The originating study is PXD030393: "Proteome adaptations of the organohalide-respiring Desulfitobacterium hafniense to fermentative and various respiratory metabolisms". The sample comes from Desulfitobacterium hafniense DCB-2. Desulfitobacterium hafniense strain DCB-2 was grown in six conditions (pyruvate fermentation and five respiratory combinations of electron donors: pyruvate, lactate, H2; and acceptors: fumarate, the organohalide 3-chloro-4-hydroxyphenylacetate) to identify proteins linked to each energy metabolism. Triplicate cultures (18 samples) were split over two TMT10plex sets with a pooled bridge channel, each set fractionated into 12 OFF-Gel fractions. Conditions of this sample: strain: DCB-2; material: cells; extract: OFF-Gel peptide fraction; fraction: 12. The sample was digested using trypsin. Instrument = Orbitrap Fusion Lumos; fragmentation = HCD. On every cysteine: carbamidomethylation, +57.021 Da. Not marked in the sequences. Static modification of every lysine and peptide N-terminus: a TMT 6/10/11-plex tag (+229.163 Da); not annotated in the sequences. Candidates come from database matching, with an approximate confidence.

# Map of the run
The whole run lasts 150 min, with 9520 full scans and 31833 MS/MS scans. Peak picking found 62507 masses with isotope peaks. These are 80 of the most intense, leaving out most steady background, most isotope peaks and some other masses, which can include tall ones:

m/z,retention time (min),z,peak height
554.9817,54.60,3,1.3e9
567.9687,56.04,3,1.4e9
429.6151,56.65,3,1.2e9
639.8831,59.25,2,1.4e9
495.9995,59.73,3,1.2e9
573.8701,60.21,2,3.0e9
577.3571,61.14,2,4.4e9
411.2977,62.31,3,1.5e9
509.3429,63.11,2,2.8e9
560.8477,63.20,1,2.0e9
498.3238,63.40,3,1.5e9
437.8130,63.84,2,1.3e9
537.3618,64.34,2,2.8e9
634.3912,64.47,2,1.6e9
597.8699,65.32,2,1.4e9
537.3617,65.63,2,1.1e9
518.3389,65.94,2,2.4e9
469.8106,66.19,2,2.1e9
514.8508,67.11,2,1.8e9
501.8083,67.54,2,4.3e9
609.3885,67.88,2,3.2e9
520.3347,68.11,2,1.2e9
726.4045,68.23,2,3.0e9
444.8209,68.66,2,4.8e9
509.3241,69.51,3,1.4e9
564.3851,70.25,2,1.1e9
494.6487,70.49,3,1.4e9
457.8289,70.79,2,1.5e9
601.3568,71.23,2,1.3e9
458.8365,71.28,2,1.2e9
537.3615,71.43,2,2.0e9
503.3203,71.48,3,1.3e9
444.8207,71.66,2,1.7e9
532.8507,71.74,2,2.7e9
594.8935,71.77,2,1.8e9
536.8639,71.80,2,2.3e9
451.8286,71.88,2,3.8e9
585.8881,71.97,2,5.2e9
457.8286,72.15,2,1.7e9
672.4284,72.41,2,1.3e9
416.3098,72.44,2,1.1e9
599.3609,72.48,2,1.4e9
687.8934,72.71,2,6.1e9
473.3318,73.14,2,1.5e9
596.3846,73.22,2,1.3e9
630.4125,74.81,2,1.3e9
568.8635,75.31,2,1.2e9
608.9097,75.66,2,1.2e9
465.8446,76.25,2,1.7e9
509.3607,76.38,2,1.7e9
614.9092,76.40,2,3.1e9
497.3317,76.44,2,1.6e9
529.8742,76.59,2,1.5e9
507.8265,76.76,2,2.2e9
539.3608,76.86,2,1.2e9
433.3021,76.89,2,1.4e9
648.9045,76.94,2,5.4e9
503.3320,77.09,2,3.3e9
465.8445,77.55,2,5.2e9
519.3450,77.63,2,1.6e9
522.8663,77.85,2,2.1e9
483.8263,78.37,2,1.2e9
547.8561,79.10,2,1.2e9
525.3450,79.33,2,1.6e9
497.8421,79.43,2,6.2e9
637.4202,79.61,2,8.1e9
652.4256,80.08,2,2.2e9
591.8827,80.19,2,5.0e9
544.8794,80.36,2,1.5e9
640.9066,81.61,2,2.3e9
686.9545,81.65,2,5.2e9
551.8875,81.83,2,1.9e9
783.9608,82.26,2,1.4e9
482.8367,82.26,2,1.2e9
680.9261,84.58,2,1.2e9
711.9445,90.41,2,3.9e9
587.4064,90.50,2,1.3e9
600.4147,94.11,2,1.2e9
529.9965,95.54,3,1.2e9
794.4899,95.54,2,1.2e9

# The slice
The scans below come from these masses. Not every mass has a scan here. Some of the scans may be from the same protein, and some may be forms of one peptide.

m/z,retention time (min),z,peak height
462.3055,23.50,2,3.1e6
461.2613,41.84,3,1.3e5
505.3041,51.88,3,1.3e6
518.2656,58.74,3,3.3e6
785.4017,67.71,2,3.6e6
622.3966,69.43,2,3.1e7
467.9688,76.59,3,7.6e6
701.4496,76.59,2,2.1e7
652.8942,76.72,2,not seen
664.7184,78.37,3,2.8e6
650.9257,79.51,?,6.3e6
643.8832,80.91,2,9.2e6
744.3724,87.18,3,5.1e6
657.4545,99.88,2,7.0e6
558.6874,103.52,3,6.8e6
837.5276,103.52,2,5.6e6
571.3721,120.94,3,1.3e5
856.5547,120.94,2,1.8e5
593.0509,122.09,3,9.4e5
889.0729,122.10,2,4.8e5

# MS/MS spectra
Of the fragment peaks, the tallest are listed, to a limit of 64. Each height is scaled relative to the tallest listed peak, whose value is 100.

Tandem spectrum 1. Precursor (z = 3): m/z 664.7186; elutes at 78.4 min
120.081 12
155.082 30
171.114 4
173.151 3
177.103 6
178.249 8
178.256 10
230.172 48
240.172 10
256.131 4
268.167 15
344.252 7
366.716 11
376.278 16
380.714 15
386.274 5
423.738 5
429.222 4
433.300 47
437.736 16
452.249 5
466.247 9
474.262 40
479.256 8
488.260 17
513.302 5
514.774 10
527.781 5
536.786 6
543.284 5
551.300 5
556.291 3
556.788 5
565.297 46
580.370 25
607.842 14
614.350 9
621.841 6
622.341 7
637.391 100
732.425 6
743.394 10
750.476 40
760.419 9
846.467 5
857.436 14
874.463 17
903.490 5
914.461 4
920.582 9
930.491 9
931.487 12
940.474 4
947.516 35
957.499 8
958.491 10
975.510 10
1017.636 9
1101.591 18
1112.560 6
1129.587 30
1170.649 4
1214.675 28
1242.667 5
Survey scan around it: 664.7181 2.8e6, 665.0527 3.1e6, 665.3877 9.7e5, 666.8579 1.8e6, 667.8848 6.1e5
Best match: RSGTENTPGIIGFGK [very high]
From: Cysteine desulfurase IscS (iscS, B8FQR1)
Assigned peaks: y(1) at 376.278, y(2) at 433.300, y(3) at 580.370, y(4) at 637.391, y(5) at 750.476, y(7) at 920.582, y(8) at 1017.636, b(1) at 386.274, b(5) at 760.419, b(5) 2+ at 380.714, b(6) at 874.463, b(6) 2+ at 437.736, b(7) at 975.510, b(7) 2+ at 488.260, b(8) 2+ at 536.786, b(9) at 1129.587, b(9) 2+ at 565.297, b(10) at 1242.667, b(10) 2+ at 621.841, b(3)-NH3 at 513.302, b(4)-NH3 at 614.350, b(5)-NH3 at 743.394, b(6)-NH3 at 857.436, b(6)-NH3 2+ at 429.222, b(7)-H2O at 957.499, b(7)-NH3 at 958.491, b(7)-H2O 2+ at 479.256, b(8)-H2O 2+ at 527.781, b(9)-NH3 at 1112.560, b(9)-H2O 2+ at 556.291, b(9)-NH3 2+ at 556.788, a(5) at 732.425, a(6) at 846.467, a(7) at 947.516, a(9) at 1101.591, a(10) at 1214.675, internal PG at 155.082, internal GI at 171.114, internal TPG at 256.131, internal PGI at 268.167, imm. F at 120.081, tag ion at 230.172, b(10) 2+ isotope at 622.341

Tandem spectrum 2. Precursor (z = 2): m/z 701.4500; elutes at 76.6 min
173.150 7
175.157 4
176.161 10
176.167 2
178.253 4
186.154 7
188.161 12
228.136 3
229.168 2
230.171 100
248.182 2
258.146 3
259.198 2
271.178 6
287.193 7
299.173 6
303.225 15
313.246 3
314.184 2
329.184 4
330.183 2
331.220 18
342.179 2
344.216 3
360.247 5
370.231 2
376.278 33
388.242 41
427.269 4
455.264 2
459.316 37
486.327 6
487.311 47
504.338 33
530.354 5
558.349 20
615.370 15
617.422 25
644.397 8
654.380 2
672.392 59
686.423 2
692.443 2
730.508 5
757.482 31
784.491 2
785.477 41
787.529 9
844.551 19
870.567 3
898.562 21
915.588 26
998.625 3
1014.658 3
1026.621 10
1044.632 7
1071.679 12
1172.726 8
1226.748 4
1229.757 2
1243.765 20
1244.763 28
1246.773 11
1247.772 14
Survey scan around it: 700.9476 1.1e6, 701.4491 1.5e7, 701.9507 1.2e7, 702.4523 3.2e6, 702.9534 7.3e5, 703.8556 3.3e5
Best match: TGVAGGIIQK [very high]
From: Transcriptional regulator, PadR-like family (Dhaf_0838, B8FX15)
Assigned peaks: y(1) at 376.278, y(2) at 504.338, y(3) at 617.422, y(4) at 730.508, y(5) at 787.529, y(6) at 844.551, y(7) at 915.588, y(8) at 1014.658, y(9) at 1071.679, b(1) at 331.220, b(2) at 388.242, b(3) at 487.311, b(4) at 558.349, b(5) at 615.370, b(6) at 672.392, b(7) at 785.477, b(8) at 898.562, b(9) at 1026.621, y(2)-H2O at 486.327, b(2)-H2O at 370.231, b(6)-H2O at 654.380, a(1) at 303.225, a(2) at 360.247, a(3) at 459.316, a(4) at 530.354, a(6) at 644.397, a(7) at 757.482, a(8) at 870.567, a(9) at 998.625, p-H2O 2+ at 692.443, internal GVA at 228.136, internal AGGI at 299.173, tag ion at 230.171

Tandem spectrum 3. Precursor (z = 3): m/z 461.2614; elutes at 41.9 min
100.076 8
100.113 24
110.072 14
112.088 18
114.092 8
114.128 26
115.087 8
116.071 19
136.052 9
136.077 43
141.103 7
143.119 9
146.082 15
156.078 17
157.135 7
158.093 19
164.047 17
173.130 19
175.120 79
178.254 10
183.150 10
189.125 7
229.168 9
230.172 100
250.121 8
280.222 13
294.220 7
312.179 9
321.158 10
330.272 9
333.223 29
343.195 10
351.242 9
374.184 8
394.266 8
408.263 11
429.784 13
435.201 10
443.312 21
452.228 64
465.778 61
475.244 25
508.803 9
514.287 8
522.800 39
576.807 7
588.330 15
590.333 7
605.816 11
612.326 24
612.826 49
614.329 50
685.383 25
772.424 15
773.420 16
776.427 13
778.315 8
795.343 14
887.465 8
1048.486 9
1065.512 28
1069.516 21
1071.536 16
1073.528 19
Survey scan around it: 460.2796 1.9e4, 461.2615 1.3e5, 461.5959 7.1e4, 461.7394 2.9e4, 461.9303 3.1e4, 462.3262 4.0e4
Best match: KNNDNYR [very high]
From: Putative ATP-dependent helicase (Dhaf_4009, B8FT03)
Assigned peaks: y(1) at 175.120, y(3) at 452.228, y(6) at 795.343, b(1) 2+ at 294.220, b(2) 2+ at 351.242, b(3) 2+ at 408.263, b(4) 2+ at 465.778, b(5) 2+ at 522.800, y(1)-NH3 at 158.093, y(2)-NH3 at 321.158, y(3)-NH3 at 435.201, y(6)-NH3 at 778.315, b(5)-NH3 2+ at 514.287, imm. R-NH3 at 112.088, imm. Y at 136.077, tag ion at 230.172

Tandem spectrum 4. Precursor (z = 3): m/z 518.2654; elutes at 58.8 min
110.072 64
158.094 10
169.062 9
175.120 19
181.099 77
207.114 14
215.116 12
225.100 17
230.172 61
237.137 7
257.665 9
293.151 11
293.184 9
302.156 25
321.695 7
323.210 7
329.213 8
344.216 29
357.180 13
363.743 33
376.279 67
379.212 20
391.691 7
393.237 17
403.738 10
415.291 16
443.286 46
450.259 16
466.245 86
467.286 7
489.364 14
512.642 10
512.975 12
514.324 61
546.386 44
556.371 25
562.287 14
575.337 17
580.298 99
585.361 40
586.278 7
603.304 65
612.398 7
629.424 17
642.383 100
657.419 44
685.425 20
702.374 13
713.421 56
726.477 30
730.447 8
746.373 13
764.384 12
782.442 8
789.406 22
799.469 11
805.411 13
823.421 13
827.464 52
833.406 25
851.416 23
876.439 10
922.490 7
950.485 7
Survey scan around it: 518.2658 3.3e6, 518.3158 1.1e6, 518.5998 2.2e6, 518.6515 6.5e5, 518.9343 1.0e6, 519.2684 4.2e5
Best match: unknown

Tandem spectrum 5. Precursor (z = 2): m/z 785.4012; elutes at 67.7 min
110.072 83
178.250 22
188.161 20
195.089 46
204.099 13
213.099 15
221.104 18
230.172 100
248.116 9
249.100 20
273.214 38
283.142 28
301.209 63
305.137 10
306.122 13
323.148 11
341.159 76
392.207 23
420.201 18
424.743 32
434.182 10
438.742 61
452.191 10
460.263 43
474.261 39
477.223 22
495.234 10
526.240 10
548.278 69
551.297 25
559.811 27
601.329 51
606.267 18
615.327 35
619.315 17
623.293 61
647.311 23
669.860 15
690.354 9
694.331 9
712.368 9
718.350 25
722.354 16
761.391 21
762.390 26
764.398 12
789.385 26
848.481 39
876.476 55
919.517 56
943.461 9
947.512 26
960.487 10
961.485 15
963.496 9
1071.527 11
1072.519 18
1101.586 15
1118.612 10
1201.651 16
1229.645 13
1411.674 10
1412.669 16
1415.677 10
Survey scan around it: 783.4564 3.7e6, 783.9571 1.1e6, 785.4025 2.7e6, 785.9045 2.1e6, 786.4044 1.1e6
Best match: unassigned

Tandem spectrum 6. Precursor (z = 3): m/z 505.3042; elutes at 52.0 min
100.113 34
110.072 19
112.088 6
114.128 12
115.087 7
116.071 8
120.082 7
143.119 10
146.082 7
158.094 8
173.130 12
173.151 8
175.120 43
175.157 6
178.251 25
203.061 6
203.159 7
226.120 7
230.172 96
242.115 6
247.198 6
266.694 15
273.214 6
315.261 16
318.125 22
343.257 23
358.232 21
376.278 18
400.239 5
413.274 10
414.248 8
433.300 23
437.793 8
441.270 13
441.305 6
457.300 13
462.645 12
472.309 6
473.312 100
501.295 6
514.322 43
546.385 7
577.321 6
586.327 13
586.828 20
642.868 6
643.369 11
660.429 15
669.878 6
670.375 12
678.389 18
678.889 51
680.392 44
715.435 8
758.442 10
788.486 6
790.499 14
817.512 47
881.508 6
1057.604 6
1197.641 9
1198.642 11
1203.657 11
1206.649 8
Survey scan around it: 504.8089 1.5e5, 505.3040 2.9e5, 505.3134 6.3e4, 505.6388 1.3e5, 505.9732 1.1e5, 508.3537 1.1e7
Best match: LNGPQGGEKR [moderate]
From: Cysteine desulfurase IscS (iscS, B8FQR1), if the peptide is right
Assigned peaks: y(1) at 175.120, y(2) 2+ at 266.694, y(8) at 1057.604, y(9) 2+ at 586.327, b(1) at 343.257, b(2) at 457.300, b(3) at 514.322, y(1)-NH3 at 158.094, y(5)-NH3 at 758.442, y(9)-H2O 2+ at 577.321, a(1) at 315.261, imm. R-NH3 at 112.088, tag ion at 230.172

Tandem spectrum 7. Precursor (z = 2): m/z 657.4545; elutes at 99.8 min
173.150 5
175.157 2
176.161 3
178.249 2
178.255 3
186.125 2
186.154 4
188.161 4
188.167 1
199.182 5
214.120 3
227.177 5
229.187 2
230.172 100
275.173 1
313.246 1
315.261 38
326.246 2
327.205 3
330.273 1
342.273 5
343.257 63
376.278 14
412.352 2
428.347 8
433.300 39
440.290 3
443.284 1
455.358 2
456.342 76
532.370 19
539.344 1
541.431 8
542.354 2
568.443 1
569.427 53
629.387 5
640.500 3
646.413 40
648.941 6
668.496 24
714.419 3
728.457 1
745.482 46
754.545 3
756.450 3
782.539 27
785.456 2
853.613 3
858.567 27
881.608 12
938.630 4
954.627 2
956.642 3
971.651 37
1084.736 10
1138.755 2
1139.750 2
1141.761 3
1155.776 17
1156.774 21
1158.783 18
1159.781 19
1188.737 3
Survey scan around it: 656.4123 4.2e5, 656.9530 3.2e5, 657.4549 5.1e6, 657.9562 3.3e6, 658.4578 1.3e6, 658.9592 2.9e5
Best match: ILIVNVGK [very high]
From: Putative ATP-dependent helicase (Dhaf_4009, B8FT03)
Assigned peaks: y(1) at 376.278, y(2) at 433.300, y(3) at 532.370, y(4) at 646.413, y(5) at 745.482, y(6) at 858.567, y(7) at 971.651, b(1) at 343.257, b(2) at 456.342, b(3) at 569.427, b(4) at 668.496, b(5) at 782.539, b(6) at 881.608, b(7) at 938.630, y(4)-NH3 at 629.387, y(5)-NH3 at 728.457, y(7)-NH3 at 954.627, a(1) at 315.261, a(2) at 428.347, a(3) at 541.431, a(4) at 640.500, a(5) at 754.545, a(6) at 853.613, p-NH3 2+ at 648.941, internal VN-CO at 186.125, internal LI-CO at 199.182, internal VN at 214.120, internal LI at 227.177, internal LIV at 326.246, internal IVN at 327.205, internal LIVN at 440.290, tag ion at 230.172

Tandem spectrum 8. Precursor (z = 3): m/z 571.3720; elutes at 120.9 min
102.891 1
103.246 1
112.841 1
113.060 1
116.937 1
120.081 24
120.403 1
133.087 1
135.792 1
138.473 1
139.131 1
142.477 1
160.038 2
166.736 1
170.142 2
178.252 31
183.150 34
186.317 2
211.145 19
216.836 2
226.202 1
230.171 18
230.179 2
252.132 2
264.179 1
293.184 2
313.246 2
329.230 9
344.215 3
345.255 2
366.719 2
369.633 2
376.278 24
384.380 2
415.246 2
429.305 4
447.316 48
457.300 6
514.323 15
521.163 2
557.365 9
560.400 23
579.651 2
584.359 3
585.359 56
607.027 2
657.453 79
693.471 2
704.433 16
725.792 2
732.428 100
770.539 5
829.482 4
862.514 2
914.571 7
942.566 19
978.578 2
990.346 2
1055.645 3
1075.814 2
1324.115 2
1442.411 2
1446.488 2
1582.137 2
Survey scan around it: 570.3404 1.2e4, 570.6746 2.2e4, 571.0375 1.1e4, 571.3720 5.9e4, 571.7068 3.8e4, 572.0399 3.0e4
Best match: GGIGAFPLLPLAK [very high]
From: Oxidoreductase FAD/NAD(P)-binding domain protein (Dhaf_4015, B8FT09)
Assigned peaks: y(1) at 376.278, y(2) at 447.316, y(3) at 560.400, y(4) at 657.453, y(4) 2+ at 329.230, y(5) at 770.539, b(2) at 344.215, b(3) at 457.300, b(4) at 514.323, b(5) at 585.359, b(6) at 732.428, b(7) at 829.482, b(8) at 942.566, b(9) at 1055.645, a(3) at 429.305, a(5) at 557.365, a(6) at 704.433, a(8) at 914.571, internal PL-CO at 183.150, internal PL at 211.145, imm. F at 120.081, tag ion at 230.171

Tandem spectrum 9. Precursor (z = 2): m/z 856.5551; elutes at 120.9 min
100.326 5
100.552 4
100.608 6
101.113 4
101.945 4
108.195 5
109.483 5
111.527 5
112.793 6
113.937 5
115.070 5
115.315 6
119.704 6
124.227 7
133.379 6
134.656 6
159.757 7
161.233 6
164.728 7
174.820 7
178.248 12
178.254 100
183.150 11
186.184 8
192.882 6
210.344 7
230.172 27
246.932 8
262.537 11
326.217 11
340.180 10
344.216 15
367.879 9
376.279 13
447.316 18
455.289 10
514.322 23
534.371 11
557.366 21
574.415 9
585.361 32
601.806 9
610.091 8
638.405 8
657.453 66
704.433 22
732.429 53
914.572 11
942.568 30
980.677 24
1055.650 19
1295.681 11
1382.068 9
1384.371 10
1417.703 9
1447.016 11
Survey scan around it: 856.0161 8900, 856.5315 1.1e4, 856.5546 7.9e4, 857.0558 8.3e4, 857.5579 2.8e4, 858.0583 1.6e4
Same neutral mass as scan 8, in a different charge state and at about the same time. The peaks in common include that scan's b(4), b(5), b(6), b(8), b(9), y(1), y(2) and y(4).
Best match: GGIGAFPLLPLAK [very high]
From: Oxidoreductase FAD/NAD(P)-binding domain protein (Dhaf_4015, B8FT09)
Assigned peaks: y(1) at 376.279, y(2) at 447.316, y(4) at 657.453, y(7) at 980.677, b(2) at 344.216, b(4) at 514.322, b(5) at 585.361, b(6) at 732.429, b(8) at 942.568, b(9) at 1055.650, a(5) at 557.366, a(6) at 704.433, a(8) at 914.572, internal PLLPL at 534.371, tag ion at 230.172

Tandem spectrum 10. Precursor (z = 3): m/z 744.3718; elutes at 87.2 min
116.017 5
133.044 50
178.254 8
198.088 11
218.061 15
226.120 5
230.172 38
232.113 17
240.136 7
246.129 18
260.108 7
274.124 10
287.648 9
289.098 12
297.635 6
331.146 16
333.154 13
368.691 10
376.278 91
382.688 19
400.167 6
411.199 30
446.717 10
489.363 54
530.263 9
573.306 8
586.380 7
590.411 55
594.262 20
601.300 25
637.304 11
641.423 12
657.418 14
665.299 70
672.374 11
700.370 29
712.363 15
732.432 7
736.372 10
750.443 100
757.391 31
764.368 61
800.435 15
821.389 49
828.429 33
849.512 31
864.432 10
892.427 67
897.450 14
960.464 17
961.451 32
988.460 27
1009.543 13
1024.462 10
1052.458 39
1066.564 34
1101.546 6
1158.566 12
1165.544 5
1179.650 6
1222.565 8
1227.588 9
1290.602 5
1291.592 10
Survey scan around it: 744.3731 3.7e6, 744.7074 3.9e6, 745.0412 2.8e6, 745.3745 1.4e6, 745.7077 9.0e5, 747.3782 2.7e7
Best match: M[+15.9949]GCAVGACLGCVCTLK [very high]
From: Oxidoreductase FAD/NAD(P)-binding domain protein (Dhaf_4015, B8FT09)
Assigned peaks: y(1) at 376.278, y(2) at 489.363, y(3) at 590.411, y(4) at 750.443, y(5) at 849.512, y(6) at 1009.543, y(7) at 1066.564, y(8) at 1179.650, b(3) at 594.262, b(4) at 665.299, b(5) at 764.368, b(6) at 821.389, b(7) at 892.427, b(8) at 1052.458, b(9) at 1165.544, b(10) at 1222.565, y(4)-H2O at 732.432, b(3)-CH4SO at 530.263, b(4)-CH4SO at 601.300, b(5)-CH4SO at 700.370, b(6)-CH4SO at 757.391, b(7)-CH4SO at 828.429, b(8)-CH4SO at 988.460, b(9)-CH4SO at 1101.546, b(10)-CH4SO at 1158.566, a(4) at 637.304, a(5) at 736.372, a(7) at 864.432, a(8) at 1024.462, internal GC at 218.061, internal CV-CO at 232.113, internal CL-CO at 246.129, internal CV at 260.108, internal CL at 274.124, internal GCA at 289.098, internal CAV at 331.146, imm. C(cam) at 133.044, tag ion at 230.172

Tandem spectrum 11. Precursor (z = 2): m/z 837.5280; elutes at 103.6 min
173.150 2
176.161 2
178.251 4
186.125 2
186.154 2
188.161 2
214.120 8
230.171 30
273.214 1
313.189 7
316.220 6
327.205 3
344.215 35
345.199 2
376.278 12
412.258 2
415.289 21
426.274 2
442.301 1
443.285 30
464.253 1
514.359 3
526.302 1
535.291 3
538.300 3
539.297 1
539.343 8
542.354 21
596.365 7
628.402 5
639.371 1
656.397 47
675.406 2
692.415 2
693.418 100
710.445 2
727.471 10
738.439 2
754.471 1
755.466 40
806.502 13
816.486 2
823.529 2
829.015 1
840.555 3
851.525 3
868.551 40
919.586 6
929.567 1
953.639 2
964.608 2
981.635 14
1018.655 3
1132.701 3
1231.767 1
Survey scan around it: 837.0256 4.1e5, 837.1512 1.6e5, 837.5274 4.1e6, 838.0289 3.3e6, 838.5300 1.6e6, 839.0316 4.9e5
Best match: NVVNVLIPGYK [very high]
From: Putative ATP-dependent helicase (Dhaf_4009, B8FT03)
Assigned peaks: y(1) at 376.278, y(2) at 539.343, y(3) at 596.365, y(4) at 693.418, y(5) at 806.502, y(6) at 919.586, y(7) at 1018.655, y(8) at 1132.701, y(9) at 1231.767, b(1) at 344.215, b(2) at 443.285, b(3) at 542.354, b(4) at 656.397, b(5) at 755.466, b(6) at 868.551, b(7) at 981.635, y(4)-H2O at 675.406, b(4)-NH3 at 639.371, b(5)-NH3 at 738.439, b(6)-NH3 at 851.525, b(7)-NH3 at 964.608, a(1) at 316.220, a(2) at 415.289, a(3) at 514.359, a(4) at 628.402, a(5) at 727.471, a(6) at 840.555, a(7) at 953.639, p-NH3 2+ at 829.015, internal VN-CO at 186.125, internal VN at 214.120, internal VVN at 313.189, internal NVL at 327.205, internal VVNV at 412.258, internal VNVL at 426.274, tag ion at 230.171

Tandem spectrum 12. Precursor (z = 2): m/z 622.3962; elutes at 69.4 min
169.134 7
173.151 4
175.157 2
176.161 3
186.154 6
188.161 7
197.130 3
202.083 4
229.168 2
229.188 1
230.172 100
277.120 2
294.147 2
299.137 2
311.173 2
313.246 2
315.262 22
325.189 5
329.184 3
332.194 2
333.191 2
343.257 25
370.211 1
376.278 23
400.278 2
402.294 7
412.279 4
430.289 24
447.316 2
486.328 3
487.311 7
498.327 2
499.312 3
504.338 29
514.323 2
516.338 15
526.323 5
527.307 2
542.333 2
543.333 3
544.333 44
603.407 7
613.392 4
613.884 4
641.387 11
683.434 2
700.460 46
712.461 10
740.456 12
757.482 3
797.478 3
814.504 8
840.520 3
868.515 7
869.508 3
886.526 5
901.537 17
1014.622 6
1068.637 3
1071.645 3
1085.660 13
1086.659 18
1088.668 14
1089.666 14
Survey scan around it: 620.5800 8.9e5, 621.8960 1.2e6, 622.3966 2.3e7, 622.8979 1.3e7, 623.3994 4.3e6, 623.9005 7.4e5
Best match: LSNPVQK [very high]
From: Putative ATP-dependent helicase (Dhaf_4009, B8FT03)
Assigned peaks: y(1) at 376.278, y(2) at 504.338, y(3) at 603.407, y(4) at 700.460, y(5) at 814.504, y(6) at 901.537, b(1) at 343.257, b(2) at 430.289, b(3) at 544.333, b(4) at 641.387, b(5) at 740.456, b(6) at 868.515, y(2)-H2O at 486.328, y(2)-NH3 at 487.311, y(4)-NH3 at 683.434, y(5)-NH3 at 797.478, b(2)-H2O at 412.279, b(3)-H2O at 526.323, b(3)-NH3 at 527.307, a(1) at 315.262, a(2) at 402.294, a(3) at 516.338, a(5) at 712.461, a(6) at 840.520, p-H2O 2+ at 613.392, p-NH3 2+ at 613.884, internal PV-CO at 169.134, internal PV at 197.130, internal SN at 202.083, internal SNP at 299.137, internal NPV at 311.173, internal PVQ at 325.189, tag ion at 230.172

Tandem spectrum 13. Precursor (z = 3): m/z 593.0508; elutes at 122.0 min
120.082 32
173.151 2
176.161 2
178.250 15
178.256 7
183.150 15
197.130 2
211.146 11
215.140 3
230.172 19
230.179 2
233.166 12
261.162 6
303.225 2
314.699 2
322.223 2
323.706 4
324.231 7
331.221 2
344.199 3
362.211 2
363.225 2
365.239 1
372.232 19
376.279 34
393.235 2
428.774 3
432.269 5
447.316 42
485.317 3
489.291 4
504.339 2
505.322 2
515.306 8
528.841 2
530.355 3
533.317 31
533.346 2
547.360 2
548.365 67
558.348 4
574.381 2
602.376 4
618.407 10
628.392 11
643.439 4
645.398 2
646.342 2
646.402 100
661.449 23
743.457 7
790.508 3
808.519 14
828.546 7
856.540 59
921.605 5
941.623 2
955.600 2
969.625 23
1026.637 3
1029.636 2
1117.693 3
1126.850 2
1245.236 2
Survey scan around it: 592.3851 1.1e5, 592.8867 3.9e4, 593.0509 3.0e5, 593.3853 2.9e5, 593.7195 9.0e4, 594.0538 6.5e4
Best match: TTTIPILFLTAK [very high]
From: Stage 0 sporulation protein A homolog (Dhaf_0041, B8FY05)
Assigned peaks: y(1) at 376.279, y(2) at 447.316, y(3) at 548.365, y(4) at 661.449, y(5) at 808.519, y(6) at 921.605, b(1) at 331.221, b(2) at 432.269, b(3) at 533.317, b(4) at 646.402, b(5) at 743.457, b(6) at 856.540, b(7) at 969.625, y(3)-H2O at 530.355, y(4)-H2O at 643.439, y(4)-H2O 2+ at 322.223, y(5)-H2O at 790.508, b(3)-H2O at 515.306, b(4)-H2O at 628.392, a(1) at 303.225, a(3) at 505.322, a(4) at 618.407, a(6) at 828.546, internal IP-CO at 183.150, internal TI-H2O at 197.130, internal IP at 211.146, internal TI at 215.140, internal LF-CO at 233.166, internal LF at 261.162, internal IPI at 324.231, internal FLT-H2O at 344.199, internal FLT at 362.211, imm. F at 120.082, tag ion at 230.172

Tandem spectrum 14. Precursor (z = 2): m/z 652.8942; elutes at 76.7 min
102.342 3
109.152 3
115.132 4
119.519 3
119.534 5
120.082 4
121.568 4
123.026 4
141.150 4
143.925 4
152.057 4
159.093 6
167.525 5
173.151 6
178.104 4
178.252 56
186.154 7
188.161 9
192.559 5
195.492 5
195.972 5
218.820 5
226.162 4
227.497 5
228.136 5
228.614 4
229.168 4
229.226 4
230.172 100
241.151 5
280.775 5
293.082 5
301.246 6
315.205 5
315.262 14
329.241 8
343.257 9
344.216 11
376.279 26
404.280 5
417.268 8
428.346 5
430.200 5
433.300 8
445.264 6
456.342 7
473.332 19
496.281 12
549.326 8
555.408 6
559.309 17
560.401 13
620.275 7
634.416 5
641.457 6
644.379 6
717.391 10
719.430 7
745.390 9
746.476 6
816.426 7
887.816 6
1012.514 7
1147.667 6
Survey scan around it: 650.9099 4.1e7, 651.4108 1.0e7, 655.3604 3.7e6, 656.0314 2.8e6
Best match: NTNWAIK [very high]
From: Putative Se/S carrier protein-like domain-containing protein (Dhaf_3909, B8FSD6)
Assigned peaks: y(1) at 376.279, y(3) at 560.401, y(4) at 746.476, b(1) at 344.216, b(2) at 445.264, b(3) at 559.309, b(4) at 745.390, b(5) at 816.426, a(2) at 417.268, a(4) at 717.391, p-NH3 2+ at 644.379, imm. W at 159.093, tag ion at 230.172

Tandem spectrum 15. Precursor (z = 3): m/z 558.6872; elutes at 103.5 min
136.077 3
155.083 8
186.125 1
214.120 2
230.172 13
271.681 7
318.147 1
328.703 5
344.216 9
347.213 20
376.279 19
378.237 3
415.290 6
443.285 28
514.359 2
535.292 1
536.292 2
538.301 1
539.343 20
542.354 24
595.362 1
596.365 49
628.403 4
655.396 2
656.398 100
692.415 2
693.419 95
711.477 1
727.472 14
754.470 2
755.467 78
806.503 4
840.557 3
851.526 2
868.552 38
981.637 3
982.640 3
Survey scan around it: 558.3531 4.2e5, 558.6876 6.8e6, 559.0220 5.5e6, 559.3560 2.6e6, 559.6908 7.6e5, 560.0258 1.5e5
Same neutral mass as scan 11, in a different charge state and at about the same time. Shared peaks include scan 11's b(5), b(6), b(7), y(1), y(2), y(3), y(4) and y(5).
Best match: NVVNVLIPGYK [very high]
From: Putative ATP-dependent helicase (Dhaf_4009, B8FT03)
Assigned peaks: y(1) at 376.279, y(2) at 539.343, y(3) at 596.365, y(4) at 693.419, y(4) 2+ at 347.213, y(5) at 806.503, y(8) 3+ at 378.237, b(1) at 344.216, b(2) at 443.285, b(3) at 542.354, b(4) at 656.398, b(5) at 755.467, b(6) at 868.552, b(7) at 981.637, b(6)-NH3 at 851.526, a(2) at 415.290, a(3) at 514.359, a(4) at 628.403, a(5) at 727.472, a(6) at 840.557, internal PG at 155.083, internal VN-CO at 186.125, internal VN at 214.120, internal PGY at 318.147, imm. Y at 136.077, tag ion at 230.172, b(7) isotope at 982.640

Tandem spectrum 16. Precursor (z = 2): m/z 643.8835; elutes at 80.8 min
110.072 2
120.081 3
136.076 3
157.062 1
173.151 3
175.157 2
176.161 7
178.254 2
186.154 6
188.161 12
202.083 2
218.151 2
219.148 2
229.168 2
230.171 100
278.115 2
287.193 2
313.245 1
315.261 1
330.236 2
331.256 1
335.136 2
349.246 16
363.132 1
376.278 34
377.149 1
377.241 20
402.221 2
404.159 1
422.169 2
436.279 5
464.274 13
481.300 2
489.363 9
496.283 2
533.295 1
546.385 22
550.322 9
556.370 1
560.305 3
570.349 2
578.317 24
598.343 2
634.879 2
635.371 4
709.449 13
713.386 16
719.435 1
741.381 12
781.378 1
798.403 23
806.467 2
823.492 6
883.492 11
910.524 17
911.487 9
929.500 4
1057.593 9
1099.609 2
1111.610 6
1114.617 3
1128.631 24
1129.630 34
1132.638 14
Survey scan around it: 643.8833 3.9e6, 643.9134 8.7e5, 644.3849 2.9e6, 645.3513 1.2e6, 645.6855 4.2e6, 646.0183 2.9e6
Best match: FSNYGIK [very high]
From: Transcriptional regulator, PadR-like family (Dhaf_0838, B8FX15)
Assigned peaks: y(1) at 376.278, y(2) at 489.363, y(3) at 546.385, y(4) at 709.449, y(5) at 823.492, y(6) at 910.524, b(1) at 377.241, b(2) at 464.274, b(3) at 578.317, b(4) at 741.381, b(5) at 798.403, b(6) at 911.487, y(5)-NH3 at 806.467, b(3)-H2O at 560.305, b(5)-NH3 at 781.378, a(1) at 349.246, a(2) at 436.279, a(3) at 550.322, a(4) at 713.386, a(6) at 883.492, p-H2O 2+ at 634.879, p-NH3 2+ at 635.371, internal SN at 202.083, internal NY at 278.115, internal NYG at 335.136, internal SNYG at 422.169, imm. F at 120.081, imm. Y at 136.076, tag ion at 230.171

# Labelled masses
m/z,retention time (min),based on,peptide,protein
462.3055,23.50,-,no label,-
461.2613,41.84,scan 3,KNNDNYR,Putative ATP-dependent helicase (B8FT03)
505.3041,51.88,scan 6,LNGPQGGEKR (uncertain),"iscS, if the peptide is right"
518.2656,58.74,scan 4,no label,-
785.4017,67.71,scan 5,no label,-
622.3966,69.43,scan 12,LSNPVQK,Putative ATP-dependent helicase (B8FT03)
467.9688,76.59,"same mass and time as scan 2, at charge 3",TGVAGGIIQK,"Transcriptional regulator, PadR-like family (B8FX15)"
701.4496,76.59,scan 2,TGVAGGIIQK,"Transcriptional regulator, PadR-like family (B8FX15)"
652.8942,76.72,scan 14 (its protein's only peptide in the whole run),NTNWAIK,Putative Se/S carrier protein-like domain-containing protein (B8FSD6) (rests on one peptide)
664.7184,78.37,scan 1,RSGTENTPGIIGFGK,iscS
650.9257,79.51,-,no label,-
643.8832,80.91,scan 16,FSNYGIK,"Transcriptional regulator, PadR-like family (B8FX15)"
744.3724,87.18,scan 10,M[+15.9949]GCAVGACLGCVCTLK,Oxidoreductase FAD/NAD(P)-binding domain protein (B8FT09)
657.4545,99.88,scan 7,ILIVNVGK,Putative ATP-dependent helicase (B8FT03)
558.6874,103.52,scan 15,NVVNVLIPGYK,Putative ATP-dependent helicase (B8FT03)
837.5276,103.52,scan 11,NVVNVLIPGYK,Putative ATP-dependent helicase (B8FT03)
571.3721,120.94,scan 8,GGIGAFPLLPLAK,Oxidoreductase FAD/NAD(P)-binding domain protein (B8FT09)
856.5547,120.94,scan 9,GGIGAFPLLPLAK,Oxidoreductase FAD/NAD(P)-binding domain protein (B8FT09)
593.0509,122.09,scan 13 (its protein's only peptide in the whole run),TTTIPILFLTAK,Stage 0 sporulation protein A homolog (B8FY05) (rests on one peptide)
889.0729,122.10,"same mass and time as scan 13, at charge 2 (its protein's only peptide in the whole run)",TTTIPILFLTAK,Stage 0 sporulation protein A homolog (B8FY05) (rests on one peptide)

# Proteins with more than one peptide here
- Scans 2 and 16: 2 peptides of Transcriptional regulator, PadR-like family (Dhaf_0838, B8FX15). These scans cover residues 246-262 of its 305 residues.
- Scans 3, 7, 11, 12 and 15: 4 peptides of Putative ATP-dependent helicase (Dhaf_4009, B8FT03). These scans cover residues 52-70, 133-139 and 417-423 of its 677 residues.
- Scans 8, 9 and 10: 2 peptides of Oxidoreductase FAD/NAD(P)-binding domain protein (Dhaf_4015, B8FT09). These scans cover residues 113-125 and 228-243 of its 273 residues.